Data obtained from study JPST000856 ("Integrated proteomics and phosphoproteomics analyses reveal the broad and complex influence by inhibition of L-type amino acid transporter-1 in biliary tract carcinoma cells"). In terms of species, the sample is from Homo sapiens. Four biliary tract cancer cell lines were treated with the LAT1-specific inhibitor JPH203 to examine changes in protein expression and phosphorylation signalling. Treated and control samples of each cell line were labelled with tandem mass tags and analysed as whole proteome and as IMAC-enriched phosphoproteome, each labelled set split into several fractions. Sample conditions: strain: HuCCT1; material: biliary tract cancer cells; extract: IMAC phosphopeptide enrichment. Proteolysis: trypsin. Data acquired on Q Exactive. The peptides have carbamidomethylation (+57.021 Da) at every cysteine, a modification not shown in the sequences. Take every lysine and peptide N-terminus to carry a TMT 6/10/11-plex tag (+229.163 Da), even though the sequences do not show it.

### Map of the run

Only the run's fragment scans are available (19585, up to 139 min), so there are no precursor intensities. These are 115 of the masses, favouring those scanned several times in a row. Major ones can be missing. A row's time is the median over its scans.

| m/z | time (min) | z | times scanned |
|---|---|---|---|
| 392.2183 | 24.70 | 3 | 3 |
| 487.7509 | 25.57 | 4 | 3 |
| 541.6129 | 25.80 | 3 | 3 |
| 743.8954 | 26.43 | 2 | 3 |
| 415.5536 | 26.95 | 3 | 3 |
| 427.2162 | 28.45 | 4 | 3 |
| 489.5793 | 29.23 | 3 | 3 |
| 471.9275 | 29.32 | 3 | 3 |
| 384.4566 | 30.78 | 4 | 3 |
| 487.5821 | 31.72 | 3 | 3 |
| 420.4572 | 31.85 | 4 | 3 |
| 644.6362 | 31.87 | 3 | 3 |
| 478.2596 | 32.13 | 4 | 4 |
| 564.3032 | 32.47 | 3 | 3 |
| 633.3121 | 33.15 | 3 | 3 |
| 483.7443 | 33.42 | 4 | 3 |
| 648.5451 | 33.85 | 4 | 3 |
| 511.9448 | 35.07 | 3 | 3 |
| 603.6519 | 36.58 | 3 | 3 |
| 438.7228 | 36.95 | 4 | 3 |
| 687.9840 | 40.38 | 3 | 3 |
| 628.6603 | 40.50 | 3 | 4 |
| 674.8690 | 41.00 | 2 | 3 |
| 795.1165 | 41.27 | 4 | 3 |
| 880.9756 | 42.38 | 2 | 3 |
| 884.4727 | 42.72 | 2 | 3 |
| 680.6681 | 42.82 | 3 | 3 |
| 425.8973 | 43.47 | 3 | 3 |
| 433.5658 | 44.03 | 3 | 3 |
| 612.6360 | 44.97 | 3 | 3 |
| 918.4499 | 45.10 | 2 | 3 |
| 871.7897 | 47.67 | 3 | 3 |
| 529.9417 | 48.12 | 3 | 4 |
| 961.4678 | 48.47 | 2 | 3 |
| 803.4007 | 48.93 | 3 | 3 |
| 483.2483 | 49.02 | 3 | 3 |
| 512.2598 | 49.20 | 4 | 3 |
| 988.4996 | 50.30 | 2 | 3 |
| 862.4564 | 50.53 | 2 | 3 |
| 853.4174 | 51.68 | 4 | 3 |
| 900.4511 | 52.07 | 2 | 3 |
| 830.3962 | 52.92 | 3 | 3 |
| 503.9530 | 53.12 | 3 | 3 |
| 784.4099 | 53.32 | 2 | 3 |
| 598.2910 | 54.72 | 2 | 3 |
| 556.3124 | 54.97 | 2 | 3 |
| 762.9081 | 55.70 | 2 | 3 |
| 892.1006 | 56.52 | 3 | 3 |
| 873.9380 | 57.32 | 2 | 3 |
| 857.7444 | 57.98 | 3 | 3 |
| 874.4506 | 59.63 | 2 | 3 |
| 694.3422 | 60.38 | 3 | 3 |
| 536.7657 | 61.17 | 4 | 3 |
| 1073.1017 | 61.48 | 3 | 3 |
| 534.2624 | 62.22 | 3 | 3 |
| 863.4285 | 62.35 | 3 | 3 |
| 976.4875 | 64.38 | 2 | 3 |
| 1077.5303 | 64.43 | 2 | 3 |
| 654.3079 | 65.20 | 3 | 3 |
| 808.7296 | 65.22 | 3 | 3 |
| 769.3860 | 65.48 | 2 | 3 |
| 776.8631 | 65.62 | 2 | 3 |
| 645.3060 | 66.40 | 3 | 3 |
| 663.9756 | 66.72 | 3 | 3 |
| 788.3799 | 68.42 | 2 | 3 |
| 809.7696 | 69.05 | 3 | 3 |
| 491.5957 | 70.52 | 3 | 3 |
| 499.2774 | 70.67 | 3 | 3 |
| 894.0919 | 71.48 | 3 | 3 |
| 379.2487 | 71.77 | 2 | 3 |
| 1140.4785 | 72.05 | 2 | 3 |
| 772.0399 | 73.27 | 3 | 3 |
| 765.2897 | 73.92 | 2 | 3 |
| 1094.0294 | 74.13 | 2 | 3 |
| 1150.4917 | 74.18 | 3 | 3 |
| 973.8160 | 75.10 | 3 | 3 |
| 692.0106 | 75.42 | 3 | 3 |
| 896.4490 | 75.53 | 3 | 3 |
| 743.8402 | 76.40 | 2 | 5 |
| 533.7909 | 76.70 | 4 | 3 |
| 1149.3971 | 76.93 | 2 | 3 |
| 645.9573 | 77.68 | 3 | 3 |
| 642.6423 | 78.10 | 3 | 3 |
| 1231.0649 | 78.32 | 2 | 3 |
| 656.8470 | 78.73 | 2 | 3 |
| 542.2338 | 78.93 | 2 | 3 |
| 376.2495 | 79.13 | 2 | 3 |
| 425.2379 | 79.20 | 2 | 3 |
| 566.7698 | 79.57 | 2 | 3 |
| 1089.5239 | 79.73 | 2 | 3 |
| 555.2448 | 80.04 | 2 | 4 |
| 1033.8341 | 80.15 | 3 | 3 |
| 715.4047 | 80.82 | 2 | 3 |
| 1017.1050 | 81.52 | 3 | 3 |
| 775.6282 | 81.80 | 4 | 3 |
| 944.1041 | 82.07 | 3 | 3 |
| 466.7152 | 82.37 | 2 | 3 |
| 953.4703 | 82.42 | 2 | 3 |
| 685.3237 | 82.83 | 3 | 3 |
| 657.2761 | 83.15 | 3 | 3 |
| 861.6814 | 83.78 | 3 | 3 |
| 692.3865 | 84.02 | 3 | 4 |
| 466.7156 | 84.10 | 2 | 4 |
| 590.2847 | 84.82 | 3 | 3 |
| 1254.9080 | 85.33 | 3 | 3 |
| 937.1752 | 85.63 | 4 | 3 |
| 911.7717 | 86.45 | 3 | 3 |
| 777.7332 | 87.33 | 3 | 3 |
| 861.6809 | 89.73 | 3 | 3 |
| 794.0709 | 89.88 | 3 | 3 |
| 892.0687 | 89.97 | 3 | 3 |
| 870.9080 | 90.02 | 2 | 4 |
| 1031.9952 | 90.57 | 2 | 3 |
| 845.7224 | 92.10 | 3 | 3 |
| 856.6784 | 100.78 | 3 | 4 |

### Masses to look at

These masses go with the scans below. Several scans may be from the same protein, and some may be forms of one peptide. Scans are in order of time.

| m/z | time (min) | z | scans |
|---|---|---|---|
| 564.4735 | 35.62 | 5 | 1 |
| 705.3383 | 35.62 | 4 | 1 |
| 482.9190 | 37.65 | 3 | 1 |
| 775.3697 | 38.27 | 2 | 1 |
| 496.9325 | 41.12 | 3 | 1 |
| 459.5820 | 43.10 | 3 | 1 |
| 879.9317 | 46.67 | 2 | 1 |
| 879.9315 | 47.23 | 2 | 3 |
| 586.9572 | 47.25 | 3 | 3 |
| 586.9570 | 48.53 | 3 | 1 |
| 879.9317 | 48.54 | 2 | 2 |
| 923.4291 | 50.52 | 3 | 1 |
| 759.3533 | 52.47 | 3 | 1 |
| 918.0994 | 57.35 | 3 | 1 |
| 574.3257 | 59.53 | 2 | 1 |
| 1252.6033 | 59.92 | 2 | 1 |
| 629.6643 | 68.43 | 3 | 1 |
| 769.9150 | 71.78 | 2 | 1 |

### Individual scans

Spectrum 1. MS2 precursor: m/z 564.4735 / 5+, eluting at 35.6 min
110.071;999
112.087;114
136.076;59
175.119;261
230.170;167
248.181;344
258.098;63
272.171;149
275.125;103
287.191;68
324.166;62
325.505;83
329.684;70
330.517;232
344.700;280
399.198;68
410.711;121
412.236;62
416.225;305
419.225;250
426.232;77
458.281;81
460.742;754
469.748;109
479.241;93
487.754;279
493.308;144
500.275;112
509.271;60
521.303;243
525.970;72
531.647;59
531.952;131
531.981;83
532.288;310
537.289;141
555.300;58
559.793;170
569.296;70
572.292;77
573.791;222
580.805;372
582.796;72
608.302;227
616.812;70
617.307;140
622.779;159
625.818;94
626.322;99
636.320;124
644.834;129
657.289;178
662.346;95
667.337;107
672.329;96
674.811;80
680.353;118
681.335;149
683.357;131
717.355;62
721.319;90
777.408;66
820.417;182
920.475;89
Ranking: {"TSNRYS(+79.97)PESQAQSVHHQRPGSR": "90%", "TSNRYSPES(+79.97)QAQSVHHQRPGSR": "5%"}
Source protein: Nuclear receptor corepressor 1 (NCOR1, O75376)
Interpreted peaks under the best match:
y1 175.119
y4 416.225
y7²⁺ 419.225
y8²⁺ 487.754
y8³⁺ 325.505
y9²⁺ 537.289
y10²⁺ 580.805
y11²⁺ 644.834
y12²⁺ 680.353
b3 532.288
b4²⁺ 344.700
b5²⁺ 426.232
b8²⁺ 622.779
y4-NH3 399.198
y5-NH3 555.300
y6-NH3 683.357
y7-NH3 820.417
y7-NH3²⁺ 410.711
y8-NH3²⁺ 479.241
y10-NH3²⁺ 572.292
y11-NH3²⁺ 636.320
b6-H3PO4 920.475
b6-H3PO4²⁺ 460.742
b7-H3PO4²⁺ 509.271
b8-H3PO4²⁺ 573.791
b9-H3PO4²⁺ 617.307
b9-H2O²⁺ 657.289
b10-H3PO4²⁺ 681.335
b10-H2O²⁺ 721.319
int HH 275.125
int SVH 324.166
imm. H 110.071
imm. R-NH3 112.087
imm. Y 136.076
cleaved tag 230.170

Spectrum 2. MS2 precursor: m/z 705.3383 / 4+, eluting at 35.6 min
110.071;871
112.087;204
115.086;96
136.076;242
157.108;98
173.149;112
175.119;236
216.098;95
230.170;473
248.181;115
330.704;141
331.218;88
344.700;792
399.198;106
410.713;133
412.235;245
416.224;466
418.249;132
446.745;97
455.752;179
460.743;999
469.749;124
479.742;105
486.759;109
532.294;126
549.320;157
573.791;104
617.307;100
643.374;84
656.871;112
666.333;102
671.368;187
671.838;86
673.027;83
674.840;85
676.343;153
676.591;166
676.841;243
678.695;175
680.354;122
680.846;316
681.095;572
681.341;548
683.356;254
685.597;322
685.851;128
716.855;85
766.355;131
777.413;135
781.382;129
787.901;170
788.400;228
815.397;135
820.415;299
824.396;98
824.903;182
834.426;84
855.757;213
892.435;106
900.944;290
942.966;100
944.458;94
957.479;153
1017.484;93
Same neutral mass as scan 1, in a different charge state and at about the same time. Shared peaks include that scan's b3, b4²⁺, y1, y4 and y12²⁺.
Ranking: {"TSNRYS(+79.97)PESQAQSVHHQRPGSR": "99%"}
Source protein: Nuclear receptor corepressor 1 (NCOR1, O75376)
Interpreted peaks:
y1 175.119
y4 416.224
y12²⁺ 680.354
y14²⁺ 787.901
y16²⁺ 900.944
b1 331.218
b2 418.249
b3 532.294
b4²⁺ 344.700
y1-H2O 157.108
y4-NH3 399.198
y6-NH3 683.356
y7-NH3 820.415
y7-NH3²⁺ 410.713
y8-NH3 957.479
y12-NH3²⁺ 671.838
y16-NH3²⁺ 892.435
b4-NH3 671.368
b5-NH3 834.426
b6-H3PO4²⁺ 460.743
b8-H3PO4²⁺ 573.791
b9-H3PO4²⁺ 617.307
b10-H3PO4²⁺ 681.341
b11-H3PO4²⁺ 716.855
b13-H3PO4²⁺ 824.396
precursor-H3PO4⁴⁺ 680.846
int SQ 216.098
imm. H 110.071
imm. R-NH3 112.087
imm. Y 136.076
cleaved tag 230.170
precursor-H3PO4⁴⁺ iso1 681.095
y14²⁺ iso1 788.400
b13-H3PO4²⁺ iso1 824.903

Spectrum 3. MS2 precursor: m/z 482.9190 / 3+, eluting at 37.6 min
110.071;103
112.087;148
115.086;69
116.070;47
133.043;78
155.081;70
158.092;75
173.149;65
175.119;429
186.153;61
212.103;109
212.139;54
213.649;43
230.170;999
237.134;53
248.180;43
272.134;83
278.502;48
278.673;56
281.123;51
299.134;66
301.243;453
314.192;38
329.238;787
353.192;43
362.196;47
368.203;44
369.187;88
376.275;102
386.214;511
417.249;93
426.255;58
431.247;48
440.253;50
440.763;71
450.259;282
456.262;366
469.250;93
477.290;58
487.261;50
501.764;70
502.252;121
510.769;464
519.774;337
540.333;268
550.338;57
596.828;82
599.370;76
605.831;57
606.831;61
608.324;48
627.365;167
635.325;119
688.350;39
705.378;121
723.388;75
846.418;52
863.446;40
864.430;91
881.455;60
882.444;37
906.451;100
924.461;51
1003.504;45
Ranking: {"VPGGSPRT(+79.97)PNR": "90%", "VPGGS(+79.97)PRTPNR": "10%"}
Source protein: Cytoplasmic dynein 1 light intermediate chain 1 (DYNC1LI1, Q9Y6G9)
Interpreted peaks under the best match:
y1 175.119
y3 386.214
b1 329.238
b4 540.333
b5 627.365
b7²⁺ 440.763
y1-NH3 158.092
y2-NH3 272.134
y3-H2O 368.203
y3-NH3 369.187
y4-H3PO4 469.250
y10-H3PO4²⁺ 510.769
a1 301.243
a5 599.370
precursor-H3PO4³⁺ 450.259
int PG 155.081
int PN 212.103
int PGGS 299.134
imm. R-NH3 112.087
cleaved tag 230.170

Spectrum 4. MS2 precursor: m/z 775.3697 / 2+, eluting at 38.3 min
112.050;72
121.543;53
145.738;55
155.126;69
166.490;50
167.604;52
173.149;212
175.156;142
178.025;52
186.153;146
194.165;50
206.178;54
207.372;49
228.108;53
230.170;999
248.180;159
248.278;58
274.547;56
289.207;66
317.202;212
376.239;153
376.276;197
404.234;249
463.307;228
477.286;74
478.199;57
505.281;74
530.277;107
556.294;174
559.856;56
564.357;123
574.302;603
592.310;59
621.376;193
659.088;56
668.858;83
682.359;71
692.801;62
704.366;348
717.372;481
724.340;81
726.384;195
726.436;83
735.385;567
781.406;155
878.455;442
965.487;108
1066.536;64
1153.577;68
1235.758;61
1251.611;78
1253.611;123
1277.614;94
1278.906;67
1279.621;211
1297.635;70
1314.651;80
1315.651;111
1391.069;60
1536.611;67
Ranking: {"SSTS(+79.97)PCGTSK": "95%"}
Source protein: Nuclear receptor corepressor 1 (NCOR1, O75376)
Interpreted peaks:
y1 376.276
y2 463.307
y3 564.357
y4 621.376
y5 781.406
y6 878.455
b1 317.202
b2 404.234
b3 505.281
b4-H3PO4 574.302
a1 289.207
a2 376.239
a3 477.286
precursor-H3PO4²⁺ 726.384
cleaved tag 230.170

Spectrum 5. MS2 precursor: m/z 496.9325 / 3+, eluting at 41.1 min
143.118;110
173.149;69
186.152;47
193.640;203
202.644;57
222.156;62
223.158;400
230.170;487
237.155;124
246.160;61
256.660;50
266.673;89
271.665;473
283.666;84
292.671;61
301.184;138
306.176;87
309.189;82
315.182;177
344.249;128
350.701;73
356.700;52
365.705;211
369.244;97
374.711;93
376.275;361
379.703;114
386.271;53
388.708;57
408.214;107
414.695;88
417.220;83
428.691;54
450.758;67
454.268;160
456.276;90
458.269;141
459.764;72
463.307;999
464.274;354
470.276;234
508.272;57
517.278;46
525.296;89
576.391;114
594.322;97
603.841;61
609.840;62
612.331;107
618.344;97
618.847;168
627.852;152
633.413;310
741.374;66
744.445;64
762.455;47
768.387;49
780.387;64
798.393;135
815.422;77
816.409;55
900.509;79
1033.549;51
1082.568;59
Ranking: {"RSS(+79.97)SEGLSK": "90%", "RSSS(+79.97)EGLSK": "10%"}
Source protein: Leucine zipper protein 1 (LUZP1, Q86V48)
Interpreted peaks under the best match:
y1 376.275
y2 463.307
y3 576.391
y4 633.413
y5 762.455
b1 386.271
b1²⁺ 193.640
b2²⁺ 237.155
b5²⁺ 428.691
y5-H2O 744.445
b2-NH3 456.276
b3-H3PO4²⁺ 271.665
b4-H3PO4²⁺ 315.182
b5-H3PO4²⁺ 379.703
b6-H3PO4 815.422
b6-H3PO4²⁺ 408.214
b8-H3PO4²⁺ 508.272
precursor-H3PO4³⁺ 464.274
cleaved tag 230.170

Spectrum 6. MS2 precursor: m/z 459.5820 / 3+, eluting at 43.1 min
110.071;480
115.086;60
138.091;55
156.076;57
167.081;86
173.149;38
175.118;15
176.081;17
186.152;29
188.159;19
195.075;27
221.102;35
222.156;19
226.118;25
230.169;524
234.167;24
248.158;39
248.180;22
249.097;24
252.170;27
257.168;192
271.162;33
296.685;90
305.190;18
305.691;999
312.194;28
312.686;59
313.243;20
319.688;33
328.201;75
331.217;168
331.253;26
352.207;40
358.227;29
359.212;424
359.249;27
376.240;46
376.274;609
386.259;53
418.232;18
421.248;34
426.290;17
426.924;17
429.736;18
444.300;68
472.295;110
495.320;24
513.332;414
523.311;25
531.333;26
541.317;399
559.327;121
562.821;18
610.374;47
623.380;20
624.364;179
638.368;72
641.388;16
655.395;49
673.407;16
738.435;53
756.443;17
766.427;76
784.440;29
Ranking: {"ELS(+79.97)PQHK": "99%"}
Source protein: Leucine zipper protein 1 (LUZP1, Q86V48)
Interpreted peaks:
y1 376.274
y2 513.332
y2²⁺ 257.168
y3 641.388
y4 738.435
b1 359.212
b2 472.295
y1-NH3 359.249
y2-H2O 495.320
y3-H2O 623.380
y3-NH3 624.364
y3-NH3²⁺ 312.686
b3-H3PO4 541.317
b4-H3PO4 638.368
b5-H3PO4 766.427
a1 331.217
a2 444.300
precursor-H3PO4³⁺ 426.924
int PQ 226.118
imm. H 110.071
cleaved tag 230.169

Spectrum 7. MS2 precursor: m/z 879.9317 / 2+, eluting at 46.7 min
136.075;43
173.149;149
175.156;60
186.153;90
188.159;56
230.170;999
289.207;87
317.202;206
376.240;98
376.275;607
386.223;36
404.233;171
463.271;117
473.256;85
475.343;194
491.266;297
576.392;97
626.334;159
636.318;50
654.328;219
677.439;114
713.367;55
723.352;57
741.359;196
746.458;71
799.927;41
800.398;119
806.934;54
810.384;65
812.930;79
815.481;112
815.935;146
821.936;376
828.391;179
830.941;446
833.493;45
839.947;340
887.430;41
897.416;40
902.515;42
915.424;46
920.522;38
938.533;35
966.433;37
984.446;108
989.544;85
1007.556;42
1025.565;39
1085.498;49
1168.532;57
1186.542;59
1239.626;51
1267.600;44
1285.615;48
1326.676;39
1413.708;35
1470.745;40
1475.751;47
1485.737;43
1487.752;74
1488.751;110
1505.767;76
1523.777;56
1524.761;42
Ranking: {"SSSYSSSS(+79.97)TTVK": "95%"}
Source protein: Proteinase-activated receptor 2 (F2RL1, P55085)
Interpreted peaks:
y1 376.275
y2 475.343
y3 576.392
y4 677.439
b1 317.202
b2 404.233
b3 491.266
b4 654.328
b5 741.359
b6 828.391
b7 915.424
y5-H3PO4 746.458
y6-H3PO4 833.493
y7-H3PO4 920.522
y8-H3PO4 1007.556
b2-H2O 386.223
b3-H2O 473.256
b4-H2O 636.318
b5-H2O 723.352
b6-H2O 810.384
b7-H2O 897.416
b8-H3PO4 984.446
b9-H3PO4 1085.498
b10-H3PO4 1186.542
b11-H3PO4 1285.615
a1 289.207
a2 376.240
a3 463.271
a4 626.334
a5 713.367
a6 800.398
a7 887.430
precursor-H3PO4²⁺ 830.941
imm. Y 136.075
cleaved tag 230.170

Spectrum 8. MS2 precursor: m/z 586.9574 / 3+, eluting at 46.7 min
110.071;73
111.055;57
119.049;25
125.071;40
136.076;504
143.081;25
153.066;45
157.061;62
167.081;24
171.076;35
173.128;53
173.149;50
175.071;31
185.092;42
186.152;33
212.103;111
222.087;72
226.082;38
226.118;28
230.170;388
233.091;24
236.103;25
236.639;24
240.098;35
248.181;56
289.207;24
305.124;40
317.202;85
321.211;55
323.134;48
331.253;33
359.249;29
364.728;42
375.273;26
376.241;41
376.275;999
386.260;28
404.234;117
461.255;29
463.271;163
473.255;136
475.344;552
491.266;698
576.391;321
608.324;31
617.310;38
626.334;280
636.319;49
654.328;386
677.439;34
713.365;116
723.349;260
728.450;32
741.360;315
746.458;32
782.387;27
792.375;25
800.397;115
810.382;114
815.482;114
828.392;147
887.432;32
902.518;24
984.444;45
Same neutral mass as scan 7, in a different charge state and at about the same time. The peaks in common include that scan's b3, b4, b5, b6, y1, y2, y3 and y4.
Ranking: {"SSSYSSSS(+79.97)TTVK": "60%", "SSSYSSS(+79.97)STTVK": "40%"}
Source protein: Proteinase-activated receptor 2 (F2RL1, P55085)
Interpreted peaks under the best match:
y1 376.275
y2 475.344
y3 576.391
y4 677.439
b1 317.202
b2 404.234
b3 491.266
b4 654.328
b5 741.360
b6 828.392
y1-NH3 359.249
y5-H3PO4 746.458
b3-H2O 473.255
b4-H2O 636.319
b5-H2O 723.349
b6-H2O 810.382
b8-H3PO4 984.444
a1 289.207
a2 376.241
a3 463.271
a4 626.334
a5 713.365
a6 800.397
int SS-H2O 157.061
int SS 175.071
imm. Y 136.076
cleaved tag 230.170

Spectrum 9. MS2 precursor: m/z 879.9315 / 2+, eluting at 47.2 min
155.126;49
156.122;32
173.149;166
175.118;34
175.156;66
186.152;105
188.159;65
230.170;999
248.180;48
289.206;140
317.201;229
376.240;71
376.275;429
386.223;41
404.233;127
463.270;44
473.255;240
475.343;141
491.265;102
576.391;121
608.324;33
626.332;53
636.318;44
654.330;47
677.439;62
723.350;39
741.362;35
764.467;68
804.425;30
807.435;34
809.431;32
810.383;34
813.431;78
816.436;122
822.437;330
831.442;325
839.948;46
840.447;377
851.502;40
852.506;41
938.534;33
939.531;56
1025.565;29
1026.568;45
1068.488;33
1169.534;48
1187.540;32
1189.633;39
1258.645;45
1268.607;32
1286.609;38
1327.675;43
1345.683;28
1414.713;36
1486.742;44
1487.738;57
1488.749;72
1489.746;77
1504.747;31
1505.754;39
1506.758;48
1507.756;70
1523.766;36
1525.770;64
The same precursor as scan 7. A modification may sit on another residue here, which would move the fragments between the two sites. Shared peaks include scan 7's b1, b2, b3, b4, y1, y2, y3 and y4.
Ranking: {"SSSYS(+79.97)SSSTTVK": "55%", "SSSYSS(+79.97)SSTTVK": "40%"}
Source protein: Proteinase-activated receptor 2 (F2RL1, P55085)
Interpreted peaks under the best match:
y1 376.275
y2 475.343
y3 576.391
y4 677.439
y5 764.467
y6 851.502
y7 938.534
b1 317.201
b2 404.233
b3 491.265
b4 654.330
b2-H2O 386.223
b3-H2O 473.255
b4-H2O 636.318
b5-H3PO4 723.350
b6-H3PO4 810.383
a1 289.206
a2 376.240
a3 463.270
a4 626.332
cleaved tag 230.170
y6 iso1 852.506

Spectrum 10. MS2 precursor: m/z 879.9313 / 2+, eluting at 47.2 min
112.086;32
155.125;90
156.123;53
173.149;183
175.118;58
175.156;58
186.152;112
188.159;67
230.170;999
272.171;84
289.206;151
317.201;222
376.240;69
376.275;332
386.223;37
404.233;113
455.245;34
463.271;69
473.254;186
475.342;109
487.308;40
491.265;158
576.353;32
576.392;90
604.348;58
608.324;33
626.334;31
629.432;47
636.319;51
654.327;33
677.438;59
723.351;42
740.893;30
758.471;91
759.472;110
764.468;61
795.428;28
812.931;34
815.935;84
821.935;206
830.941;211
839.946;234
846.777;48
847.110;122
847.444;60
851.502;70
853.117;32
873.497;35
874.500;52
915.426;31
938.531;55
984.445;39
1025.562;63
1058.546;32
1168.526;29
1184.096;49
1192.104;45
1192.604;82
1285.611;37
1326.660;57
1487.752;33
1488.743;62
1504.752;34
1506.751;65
Same precursor as scan 7. A modification may sit on another residue here, which would move the fragments between the two sites. The peaks in common include that scan's b1, b2, b3, b4, y1, y2, y3 and y4.
Ranking: {"SSSYS(+79.97)SSSTTVK": "90%", "SSS(+79.97)YSSSSTTVK": "10%"}
Source protein: Proteinase-activated receptor 2 (F2RL1, P55085)
Interpreted peaks under the best match:
y1 376.275
y2 475.342
y3 576.392
y4 677.438
y5 764.468
y6 851.502
y7 938.531
b1 317.201
b2 404.233
b3 491.265
b4 654.327
b2-H2O 386.223
b3-H2O 473.254
b4-H2O 636.319
b5-H3PO4 723.351
b8-H3PO4 984.445
b11-H3PO4 1285.611
a1 289.206
a2 376.240
a3 463.271
a4 626.334
precursor-H3PO4²⁺ 830.941
cleaved tag 230.170

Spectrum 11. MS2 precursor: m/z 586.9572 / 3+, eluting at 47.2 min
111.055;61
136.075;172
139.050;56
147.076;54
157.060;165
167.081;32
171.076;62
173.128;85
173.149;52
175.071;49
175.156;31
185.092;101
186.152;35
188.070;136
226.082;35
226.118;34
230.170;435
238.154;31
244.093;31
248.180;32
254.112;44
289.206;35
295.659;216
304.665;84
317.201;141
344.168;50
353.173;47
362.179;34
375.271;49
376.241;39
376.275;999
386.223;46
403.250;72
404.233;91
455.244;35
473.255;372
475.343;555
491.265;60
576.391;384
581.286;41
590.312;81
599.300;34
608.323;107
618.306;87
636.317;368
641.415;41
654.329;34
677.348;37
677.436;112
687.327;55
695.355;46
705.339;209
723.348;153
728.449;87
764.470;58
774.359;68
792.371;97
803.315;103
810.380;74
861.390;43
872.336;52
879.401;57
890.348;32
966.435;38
Same neutral mass as scan 7, at another charge. A modification may sit on another residue here, which would move the fragments between the two sites. Shared peaks include that scan's b1, b2, b3, b4, y1, y2, y3 and y4.
Ranking: {"SSSYS(+79.97)SSSTTVK": "75%", "SSS(+79.97)YSSSSTTVK": "15%"}
Source protein: Proteinase-activated receptor 2 (F2RL1, P55085)
Interpreted peaks under the best match:
y1 376.275
y2 475.343
y3 576.391
y4 677.436
y5 764.470
b1 317.201
b2 404.233
b3 491.265
b4 654.329
b2-H2O 386.223
b3-H2O 473.255
b4-H2O 636.317
b5-H3PO4 723.348
b5-H2O 803.315
b6-H3PO4 810.380
b6-H2O 890.348
a1 289.206
a2 376.241
precursor-NH3³⁺ 581.286
int SS-CO 147.076
int SS-H2O 157.060
int SS 175.071
imm. Y 136.075
cleaved tag 230.170

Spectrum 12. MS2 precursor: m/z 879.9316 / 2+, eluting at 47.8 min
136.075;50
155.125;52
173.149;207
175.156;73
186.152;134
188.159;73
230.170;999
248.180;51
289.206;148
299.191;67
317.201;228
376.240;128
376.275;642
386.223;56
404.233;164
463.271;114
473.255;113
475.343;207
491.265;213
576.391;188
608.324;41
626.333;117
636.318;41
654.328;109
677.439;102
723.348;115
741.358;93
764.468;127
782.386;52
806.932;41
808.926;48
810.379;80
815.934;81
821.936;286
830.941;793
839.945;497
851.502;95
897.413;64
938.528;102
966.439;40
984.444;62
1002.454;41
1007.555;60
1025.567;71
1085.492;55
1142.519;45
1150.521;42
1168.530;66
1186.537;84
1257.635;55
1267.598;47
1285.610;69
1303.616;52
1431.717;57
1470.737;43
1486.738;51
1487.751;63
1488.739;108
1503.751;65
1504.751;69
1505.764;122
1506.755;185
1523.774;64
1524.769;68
The same precursor as scan 7. A modification may sit on another residue here, which would move the fragments between the two sites. Shared peaks include that scan's b2, b3, b4, b5, y1, y2, y3 and y4.
Ranking: {"SSSYSS(+79.97)SSTTVK": "55%", "SSSYS(+79.97)SSSTTVK": "40%"}
Source protein: Proteinase-activated receptor 2 (F2RL1, P55085)
Interpreted peaks under the best match:
y1 376.275
y2 475.343
y3 576.391
y4 677.439
y5 764.468
y6 851.502
b1 317.201
b2 404.233
b3 491.265
b4 654.328
b5 741.358
y8-H3PO4 1007.555
b2-H2O 386.223
b3-H2O 473.255
b4-H2O 636.318
b5-H2O 723.348
b6-H3PO4 810.379
b7-H3PO4 897.413
b8-H3PO4 984.444
b9-H3PO4 1085.492
b10-H3PO4 1186.537
b11-H3PO4 1285.610
a1 289.206
a2 376.240
a3 463.271
a4 626.333
precursor-H3PO4²⁺ 830.941
imm. Y 136.075
cleaved tag 230.170

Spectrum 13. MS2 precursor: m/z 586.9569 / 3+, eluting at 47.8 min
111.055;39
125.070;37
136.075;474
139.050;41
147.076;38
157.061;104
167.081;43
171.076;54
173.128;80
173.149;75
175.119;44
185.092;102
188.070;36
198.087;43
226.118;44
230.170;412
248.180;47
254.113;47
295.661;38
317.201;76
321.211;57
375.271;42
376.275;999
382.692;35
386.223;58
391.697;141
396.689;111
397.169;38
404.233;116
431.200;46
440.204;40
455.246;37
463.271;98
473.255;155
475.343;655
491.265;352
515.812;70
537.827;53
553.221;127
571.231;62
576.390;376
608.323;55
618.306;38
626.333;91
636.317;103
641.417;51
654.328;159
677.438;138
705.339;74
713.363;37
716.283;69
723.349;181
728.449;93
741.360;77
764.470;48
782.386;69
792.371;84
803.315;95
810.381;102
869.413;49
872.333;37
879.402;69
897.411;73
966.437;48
Ranking: {"SSSYSS(+79.97)SSTTVK": "50%", "SSSYSSS(+79.97)STTVK": "35%", "SSSYS(+79.97)SSSTTVK": "5%"}
Source protein: Proteinase-activated receptor 2 (F2RL1, P55085)
Interpreted peaks under the best match:
y1 376.275
y2 475.343
y3 576.390
y4 677.438
y5 764.470
b1 317.201
b2 404.233
b3 491.265
b4 654.328
b5 741.360
b2-H2O 386.223
b3-H2O 473.255
b4-H2O 636.317
b5-H2O 723.349
b6-H3PO4 810.381
b7-H3PO4 897.411
a3 463.271
a4 626.333
a5 713.363
imm. Y 136.075
cleaved tag 230.170

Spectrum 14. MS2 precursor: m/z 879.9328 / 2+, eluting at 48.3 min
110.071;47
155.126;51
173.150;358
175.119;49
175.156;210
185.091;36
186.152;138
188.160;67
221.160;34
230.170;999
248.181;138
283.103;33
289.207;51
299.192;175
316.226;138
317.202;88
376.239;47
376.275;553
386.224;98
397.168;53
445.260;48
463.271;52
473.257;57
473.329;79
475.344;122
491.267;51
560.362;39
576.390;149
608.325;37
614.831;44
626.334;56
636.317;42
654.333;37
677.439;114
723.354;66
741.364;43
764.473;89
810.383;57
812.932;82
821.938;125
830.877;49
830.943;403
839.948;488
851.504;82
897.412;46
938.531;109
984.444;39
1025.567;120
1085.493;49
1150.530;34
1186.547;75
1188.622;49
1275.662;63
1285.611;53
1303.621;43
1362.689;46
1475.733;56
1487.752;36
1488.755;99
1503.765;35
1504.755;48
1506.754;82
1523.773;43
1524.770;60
The same precursor as scan 7, but 2 min later. A modification may sit on another residue here, which would move the fragments between the two sites. The peaks in common include that scan's y1, y2, y3 and y4.
Ranking: {"S(+79.97)SSYSSSSTTVK": "95%"}
Source protein: Proteinase-activated receptor 2 (F2RL1, P55085)
Interpreted peaks:
y1 376.275
y2 475.344
y3 576.390
y4 677.439
y5 764.473
y6 851.504
y7 938.531
y8 1025.567
y9 1188.622
y10 1275.662
y11 1362.689
b1 397.168
b2-H3PO4 386.224
b3-H3PO4 473.257
b4-H3PO4 636.317
b5-H3PO4 723.354
b6-H3PO4 810.383
b7-H3PO4 897.412
b8-H3PO4 984.444
b9-H3PO4 1085.493
b10-H3PO4 1186.547
b11-H3PO4 1285.611
precursor-H3PO4²⁺ 830.943
cleaved tag 230.170

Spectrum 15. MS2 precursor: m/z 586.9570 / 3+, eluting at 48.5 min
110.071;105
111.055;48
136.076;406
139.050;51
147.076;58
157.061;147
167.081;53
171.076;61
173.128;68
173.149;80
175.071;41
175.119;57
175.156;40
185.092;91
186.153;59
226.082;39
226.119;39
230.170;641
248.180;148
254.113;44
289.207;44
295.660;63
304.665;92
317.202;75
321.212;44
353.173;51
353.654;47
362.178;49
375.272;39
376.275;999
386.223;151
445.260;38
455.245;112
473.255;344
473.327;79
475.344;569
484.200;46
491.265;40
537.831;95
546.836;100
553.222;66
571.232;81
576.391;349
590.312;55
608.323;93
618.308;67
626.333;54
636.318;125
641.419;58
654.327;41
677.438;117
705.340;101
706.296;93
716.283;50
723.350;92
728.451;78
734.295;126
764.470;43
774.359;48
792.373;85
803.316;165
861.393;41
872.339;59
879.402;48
The same neutral mass as scan 7, at another charge, but 2 min later. A modification may sit on another residue here, which would move the fragments between the two sites. Shared peaks include that scan's b1, y1, y2, y3 and y4.
Ranking: {"SS(+79.97)SYSSSSTTVK": "90%", "S(+79.97)SSYSSSSTTVK": "5%"}
Source protein: Proteinase-activated receptor 2 (F2RL1, P55085)
Interpreted peaks under the best match:
y1 376.275
y2 475.344
y3 576.391
y4 677.438
y5 764.470
b1 317.202
b2 484.200
b3 571.232
b4 734.295
b2-H3PO4 386.223
b3-H3PO4 473.255
b3-H2O 553.222
b4-H3PO4 636.318
b4-H2O 716.283
b5-H3PO4 723.350
b5-H2O 803.316
a1 289.207
a4 706.296
int SS-CO 147.076
int SS-H2O 157.061
int SS 175.071
imm. Y 136.076
cleaved tag 230.170

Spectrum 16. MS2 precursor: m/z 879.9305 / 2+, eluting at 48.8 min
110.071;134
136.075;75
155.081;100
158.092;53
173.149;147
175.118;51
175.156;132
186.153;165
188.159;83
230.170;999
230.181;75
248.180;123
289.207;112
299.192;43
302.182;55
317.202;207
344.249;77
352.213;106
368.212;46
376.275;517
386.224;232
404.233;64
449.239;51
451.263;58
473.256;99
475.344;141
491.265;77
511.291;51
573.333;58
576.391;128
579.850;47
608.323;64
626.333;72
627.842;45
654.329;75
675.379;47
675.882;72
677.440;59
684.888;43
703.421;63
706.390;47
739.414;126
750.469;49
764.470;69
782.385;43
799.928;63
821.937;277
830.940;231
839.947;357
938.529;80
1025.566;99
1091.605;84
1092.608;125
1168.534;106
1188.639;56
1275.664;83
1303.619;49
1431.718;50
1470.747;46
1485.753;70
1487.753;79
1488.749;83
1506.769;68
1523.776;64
The same precursor as scan 10, but 2 min later. Recurring here: that scan's b3, b4, y1, y2, y3, y4, y5 and y7.
Ranking: {"SSSYS(+79.97)SSSTTVK": "55%", "SSSY(+79.97)SSSSTTVK": "15%", "SSS(+79.97)YSSSSTTVK": "15%", "SS(+79.97)SYSSSSTTVK": "5%"}
Source protein: Proteinase-activated receptor 2 (F2RL1, P55085)
Interpreted peaks under the best match:
y1 376.275
y2 475.344
y3 576.391
y4 677.440
y5 764.470
y7 938.529
b1 317.202
b2 404.233
b3 491.265
b4 654.329
b2-H2O 386.224
b3-H2O 473.256
a1 289.207
a4 626.333
precursor-H3PO4²⁺ 830.940
imm. Y 136.075
cleaved tag 230.170

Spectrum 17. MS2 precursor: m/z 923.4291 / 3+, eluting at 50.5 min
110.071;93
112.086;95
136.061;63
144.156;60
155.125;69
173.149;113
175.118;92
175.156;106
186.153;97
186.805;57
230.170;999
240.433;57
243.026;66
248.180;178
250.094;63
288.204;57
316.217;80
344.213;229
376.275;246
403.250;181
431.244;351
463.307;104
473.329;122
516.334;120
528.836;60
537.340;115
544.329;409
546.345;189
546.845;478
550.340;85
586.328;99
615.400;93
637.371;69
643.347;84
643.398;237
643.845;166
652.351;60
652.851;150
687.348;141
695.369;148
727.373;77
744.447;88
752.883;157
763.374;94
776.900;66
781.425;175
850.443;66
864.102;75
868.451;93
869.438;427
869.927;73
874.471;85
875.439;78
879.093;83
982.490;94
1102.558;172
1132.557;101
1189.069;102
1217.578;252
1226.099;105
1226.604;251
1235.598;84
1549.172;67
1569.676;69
Ranking: {"NSLVTGGEDDRM(+15.99)S(+79.97)VNSGSSSSK": "85%", "NSLVTGGEDDRM(+15.99)SVNS(+79.97)GSSSSK": "15%"}
Source protein: Cohesin subunit SA-1 (STAG1, Q8WVM7)
Interpreted peaks under the best match:
y1 376.275
y2 463.307
y3 550.340
y4 637.371
y6 781.425
y7 868.451
y8 982.490
b1 344.213
b2 431.244
b3 544.329
b4 643.398
b5 744.447
b9 1102.558
b10 1217.578
b11²⁺ 687.348
y7-H2O 850.443
y12-H3PO4²⁺ 727.373
a1 316.217
a2 403.250
a3 516.334
a4 615.400
imm. R-NH3 112.086
cleaved tag 230.170

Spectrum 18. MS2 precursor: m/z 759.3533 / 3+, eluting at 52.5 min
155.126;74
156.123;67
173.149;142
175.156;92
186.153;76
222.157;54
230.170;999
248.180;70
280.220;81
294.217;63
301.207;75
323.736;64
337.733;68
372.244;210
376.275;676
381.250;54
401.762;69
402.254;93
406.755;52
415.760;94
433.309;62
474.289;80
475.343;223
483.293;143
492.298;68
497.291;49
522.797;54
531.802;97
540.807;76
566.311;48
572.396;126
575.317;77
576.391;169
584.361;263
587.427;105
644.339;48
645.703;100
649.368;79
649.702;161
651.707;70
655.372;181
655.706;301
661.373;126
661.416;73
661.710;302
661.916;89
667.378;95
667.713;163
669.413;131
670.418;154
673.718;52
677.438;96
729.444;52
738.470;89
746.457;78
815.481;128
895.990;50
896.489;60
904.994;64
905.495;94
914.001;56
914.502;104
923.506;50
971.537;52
Ranking: {"KSS(+79.97)SYSSS(+79.97)S(+79.97)TTVK": "35%", "KSS(+79.97)SYSS(+79.97)SS(+79.97)TTVK": "20%", "KSSS(+79.97)YSSS(+79.97)S(+79.97)TTVK": "10%", "KSSS(+79.97)YSS(+79.97)SS(+79.97)TTVK": "5%"}
Source protein: Proteinase-activated receptor 2 (F2RL1, P55085), if the peptide is right
Interpreted peaks under the best match:
y1 376.275
y2 475.343
y3 576.391
y4 677.438
b1 587.427
b1²⁺ 294.217
b2²⁺ 337.733
y5-H3PO4 746.457
b3-H3PO4²⁺ 372.244
b4-H3PO4²⁺ 415.760
b5-H3PO4²⁺ 497.291
b6-H3PO4²⁺ 540.807
cleaved tag 230.170

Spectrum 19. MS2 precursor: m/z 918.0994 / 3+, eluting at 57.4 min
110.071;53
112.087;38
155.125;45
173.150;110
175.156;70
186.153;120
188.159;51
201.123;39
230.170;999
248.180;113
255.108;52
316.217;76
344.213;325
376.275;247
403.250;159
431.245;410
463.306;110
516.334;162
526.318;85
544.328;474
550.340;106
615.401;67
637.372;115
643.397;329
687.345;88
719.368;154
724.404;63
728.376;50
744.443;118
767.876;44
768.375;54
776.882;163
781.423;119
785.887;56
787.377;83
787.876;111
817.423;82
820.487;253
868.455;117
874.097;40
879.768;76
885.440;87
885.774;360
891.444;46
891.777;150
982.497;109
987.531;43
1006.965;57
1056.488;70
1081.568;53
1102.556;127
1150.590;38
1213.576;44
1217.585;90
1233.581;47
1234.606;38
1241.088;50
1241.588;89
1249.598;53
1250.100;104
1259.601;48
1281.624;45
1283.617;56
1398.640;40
Relative to scan 17, the neutral mass is about 15.99 Da lighter. Recurring here: that scan's b11²⁺, y1, y2, y3, y4, y6, y7 and y8.
Ranking: {"NSLVTGGEDDRMS(+79.97)VNSGSSSSK": "99%"}
Source protein: Cohesin subunit SA-1 (STAG1, Q8WVM7)
Interpreted peaks:
y1 376.275
y2 463.306
y3 550.340
y4 637.372
y5 724.404
y6 781.423
y7 868.455
y8 982.497
y9 1081.568
b1 344.213
b2 431.245
b3 544.328
b4 643.397
b5 744.443
b8 987.531
b9 1102.556
b10 1217.585
b11²⁺ 687.345
y10-H3PO4 1150.590
y11-H3PO4 1281.624
y12-H3PO4²⁺ 719.368
y13-H3PO4²⁺ 776.882
b3-H2O 526.318
b13-H3PO4²⁺ 787.377
a1 316.217
a2 403.250
a3 516.334
a4 615.401
precursor-H3PO4³⁺ 885.440
int SL 201.123
imm. R-NH3 112.087
cleaved tag 230.170
b13-H3PO4²⁺ iso1 787.876

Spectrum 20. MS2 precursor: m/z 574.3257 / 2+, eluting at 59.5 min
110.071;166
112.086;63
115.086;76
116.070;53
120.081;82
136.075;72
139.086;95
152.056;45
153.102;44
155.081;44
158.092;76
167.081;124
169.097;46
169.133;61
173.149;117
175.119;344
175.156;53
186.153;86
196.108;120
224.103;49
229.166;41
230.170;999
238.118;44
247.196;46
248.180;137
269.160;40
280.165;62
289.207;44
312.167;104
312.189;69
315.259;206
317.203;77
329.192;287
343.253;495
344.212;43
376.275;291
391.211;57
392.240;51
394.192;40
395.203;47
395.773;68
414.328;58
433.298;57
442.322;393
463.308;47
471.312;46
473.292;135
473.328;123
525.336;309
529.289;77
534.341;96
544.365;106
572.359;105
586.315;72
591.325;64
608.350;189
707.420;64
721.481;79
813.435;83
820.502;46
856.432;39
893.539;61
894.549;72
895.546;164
Ranking: {"LVPVT(+79.97)PGR": "95%"}
Source protein: Polyribonucleotide 5'-hydroxyl-kinase Clp1 (CLP1, Q92989)
Interpreted peaks:
y1 175.119
y3 329.192
b1 343.253
b2 442.322
y1-NH3 158.092
y3-NH3 312.167
y6-H3PO4 608.350
y7-H3PO4 707.420
y7-H2O²⁺ 394.192
b5-H3PO4 721.481
a1 315.259
a2 414.328
precursor-H3PO4²⁺ 525.336
imm. R-NH3 112.086
cleaved tag 230.170

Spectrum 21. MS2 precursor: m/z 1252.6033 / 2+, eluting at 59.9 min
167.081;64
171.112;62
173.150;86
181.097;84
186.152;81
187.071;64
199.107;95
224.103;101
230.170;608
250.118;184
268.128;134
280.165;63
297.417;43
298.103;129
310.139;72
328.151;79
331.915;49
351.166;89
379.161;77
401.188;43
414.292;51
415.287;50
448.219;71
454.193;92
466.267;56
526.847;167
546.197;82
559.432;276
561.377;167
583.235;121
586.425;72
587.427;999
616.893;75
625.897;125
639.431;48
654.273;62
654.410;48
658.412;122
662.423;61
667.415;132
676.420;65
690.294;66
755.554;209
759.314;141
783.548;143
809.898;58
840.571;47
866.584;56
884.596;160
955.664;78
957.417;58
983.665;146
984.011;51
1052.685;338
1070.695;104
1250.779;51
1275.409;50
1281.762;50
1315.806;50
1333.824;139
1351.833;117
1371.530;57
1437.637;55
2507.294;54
Ranking: {"KPVTVS(+79.97)PTTPTS(+79.97)PTEGEAS": "80%", "KPVTVSPT(+79.97)TPTS(+79.97)PTEGEAS": "15%"}
Source protein: Cytoplasmic dynein 1 light intermediate chain 1 (DYNC1LI1, Q9Y6G9)
Interpreted peaks under the best match:
y7 690.294
b1 587.427
b3 783.548
b4 884.596
b5 983.665
y8-H3PO4 759.314
y10-H3PO4 957.417
b4-H2O 866.584
b6-H3PO4 1052.685
b8-H3PO4 1250.779
b9-H3PO4 1351.833
b9-H3PO4²⁺ 676.420
a1 559.432
a3 755.554
a5 955.664
int PTE-H2O 310.139
int PTE 328.151
cleaved tag 230.170

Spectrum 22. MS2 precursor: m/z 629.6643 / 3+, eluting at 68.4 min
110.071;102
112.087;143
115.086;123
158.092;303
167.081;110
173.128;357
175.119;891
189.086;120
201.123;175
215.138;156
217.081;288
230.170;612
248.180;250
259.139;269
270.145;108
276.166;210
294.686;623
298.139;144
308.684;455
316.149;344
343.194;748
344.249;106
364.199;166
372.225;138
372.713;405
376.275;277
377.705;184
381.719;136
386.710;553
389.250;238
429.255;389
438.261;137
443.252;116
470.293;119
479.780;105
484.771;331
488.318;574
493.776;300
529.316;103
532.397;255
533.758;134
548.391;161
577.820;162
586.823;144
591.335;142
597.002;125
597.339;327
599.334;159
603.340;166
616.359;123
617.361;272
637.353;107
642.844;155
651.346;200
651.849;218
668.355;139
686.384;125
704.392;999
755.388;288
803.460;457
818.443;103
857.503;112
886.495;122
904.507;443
Ranking: {"RT(+79.97)Q(+0.98)SSLTVSEVLTR": "90%"}
Source protein: Leucine zipper protein 1 (LUZP1, Q86V48)
Interpreted peaks:
y1 175.119
y2 276.166
y3 389.250
y4 488.318
y5 617.361
y6 704.392
y7 803.460
y8 904.507
y1-NH3 158.092
y2-NH3 259.139
y3-NH3 372.225
y6-H2O 686.384
y8-H2O 886.495
y12-H2O²⁺ 651.849
b4-H3PO4²⁺ 343.194
b5-H3PO4²⁺ 386.710
b6-H3PO4²⁺ 443.252
b7-H3PO4²⁺ 493.776
b7-H2O²⁺ 533.758
b9-H3PO4²⁺ 586.823
b10-H3PO4²⁺ 651.346
precursor-H3PO4³⁺ 597.002
int SL-CO 173.128
int Q(+0.98)S-CO 189.086
int SL 201.123
int LT 215.138
int Q(+0.98)S 217.081
int VSE-H2O 298.139
int VSE 316.149
imm. R-NH3 112.087
cleaved tag 230.170

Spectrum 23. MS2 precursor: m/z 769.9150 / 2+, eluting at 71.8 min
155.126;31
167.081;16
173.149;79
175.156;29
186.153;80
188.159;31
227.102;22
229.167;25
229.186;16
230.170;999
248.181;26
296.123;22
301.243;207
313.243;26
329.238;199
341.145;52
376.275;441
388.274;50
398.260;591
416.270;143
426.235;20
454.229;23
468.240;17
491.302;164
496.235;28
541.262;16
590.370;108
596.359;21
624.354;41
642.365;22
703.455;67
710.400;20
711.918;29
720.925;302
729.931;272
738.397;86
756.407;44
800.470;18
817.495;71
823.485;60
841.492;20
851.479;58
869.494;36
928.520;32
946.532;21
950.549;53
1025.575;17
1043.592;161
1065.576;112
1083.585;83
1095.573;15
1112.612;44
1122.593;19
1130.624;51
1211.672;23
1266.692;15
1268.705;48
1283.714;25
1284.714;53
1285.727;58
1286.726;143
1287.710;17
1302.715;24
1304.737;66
Ranking: {"VS(+79.97)PENLVDK": "99%"}
Source protein: Nuclear receptor corepressor 1 (NCOR1, O75376)
Interpreted peaks:
y1 376.275
y2 491.302
y3 590.370
y4 703.455
y5 817.495
y6 946.532
y7 1043.592
b1 329.238
b2 496.235
y5-NH3 800.470
y6-H2O 928.520
y7-H2O 1025.575
y8-H3PO4 1112.612
b2-H3PO4 398.260
b4-H3PO4 624.354
b5-H3PO4 738.397
b6-H3PO4 851.479
b7-H3PO4 950.549
b8-H3PO4 1065.576
a1 301.243
a2 468.240
precursor-H3PO4²⁺ 720.925
int PE 227.102
int PEN 341.145
int PENL 454.229
cleaved tag 230.170

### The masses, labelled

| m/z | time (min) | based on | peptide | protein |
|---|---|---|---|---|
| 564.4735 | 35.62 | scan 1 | TSNRYS(+79.97)PESQAQSVHHQRPGSR (site uncertain) | NCOR1 |
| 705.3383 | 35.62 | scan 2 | TSNRYS(+79.97)PESQAQSVHHQRPGSR | NCOR1 |
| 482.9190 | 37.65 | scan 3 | VPGGSPRT(+79.97)PNR (site uncertain) | DYNC1LI1 |
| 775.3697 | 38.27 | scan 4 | SSTS(+79.97)PCGTSK | NCOR1 |
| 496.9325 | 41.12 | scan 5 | RSS(+79.97)SEGLSK (site uncertain) | LUZP1 |
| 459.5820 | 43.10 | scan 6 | ELS(+79.97)PQHK | LUZP1 |
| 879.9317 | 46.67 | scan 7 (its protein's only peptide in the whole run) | SSSYSSSS(+79.97)TTVK | F2RL1 (rests on one peptide) |
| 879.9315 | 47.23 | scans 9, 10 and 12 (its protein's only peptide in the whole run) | SSSYS(+79.97)SSSTTVK (site uncertain) | F2RL1 (rests on one peptide) |
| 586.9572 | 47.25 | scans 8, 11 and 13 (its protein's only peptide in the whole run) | SSSYS(+79.97)SSSTTVK (site uncertain) | F2RL1 (rests on one peptide) |
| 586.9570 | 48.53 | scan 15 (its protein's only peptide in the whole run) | SS(+79.97)SYSSSSTTVK (site uncertain) | F2RL1 (rests on one peptide) |
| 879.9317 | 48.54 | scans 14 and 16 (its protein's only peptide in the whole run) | S(+79.97)SSYSSSSTTVK | F2RL1 (rests on one peptide) |
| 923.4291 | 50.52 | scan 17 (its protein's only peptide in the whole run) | NSLVTGGEDDRM(+15.99)S(+79.97)VNSGSSSSK (site uncertain) | STAG1 (rests on one peptide) |
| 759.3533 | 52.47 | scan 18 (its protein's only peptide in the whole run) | KSS(+79.97)SYSSS(+79.97)S(+79.97)TTVK (only a guess) | F2RL1, if the peptide is right (rests on one peptide) |
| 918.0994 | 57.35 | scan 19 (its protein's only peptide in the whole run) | NSLVTGGEDDRMS(+79.97)VNSGSSSSK | STAG1 (rests on one peptide) |
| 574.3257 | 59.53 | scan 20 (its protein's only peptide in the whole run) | LVPVT(+79.97)PGR | CLP1 (rests on one peptide) |
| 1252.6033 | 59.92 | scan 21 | KPVTVS(+79.97)PTTPTS(+79.97)PTEGEAS (site uncertain) | DYNC1LI1 |
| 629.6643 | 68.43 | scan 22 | RT(+79.97)Q(+0.98)SSLTVSEVLTR | LUZP1 |
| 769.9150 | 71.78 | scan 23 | VS(+79.97)PENLVDK | NCOR1 |

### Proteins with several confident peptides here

- Scans 1, 2, 4 and 23: 3 peptides of Nuclear receptor corepressor 1 (NCOR1, O75376). These scans cover residues 989-998 and 2097-2127 of its 2440 residues.
- Scans 3 and 21: 2 peptides of Cytoplasmic dynein 1 light intermediate chain 1 (DYNC1LI1, Q9Y6G9). These scans cover residues 401-411 and 505-523 of its 523 residues.
- Scans 5, 6 and 22: 3 peptides of Leucine zipper protein 1 (LUZP1, Q86V48). These scans cover residues 392-398, 572-580 and 992-1005 of its 1076 residues.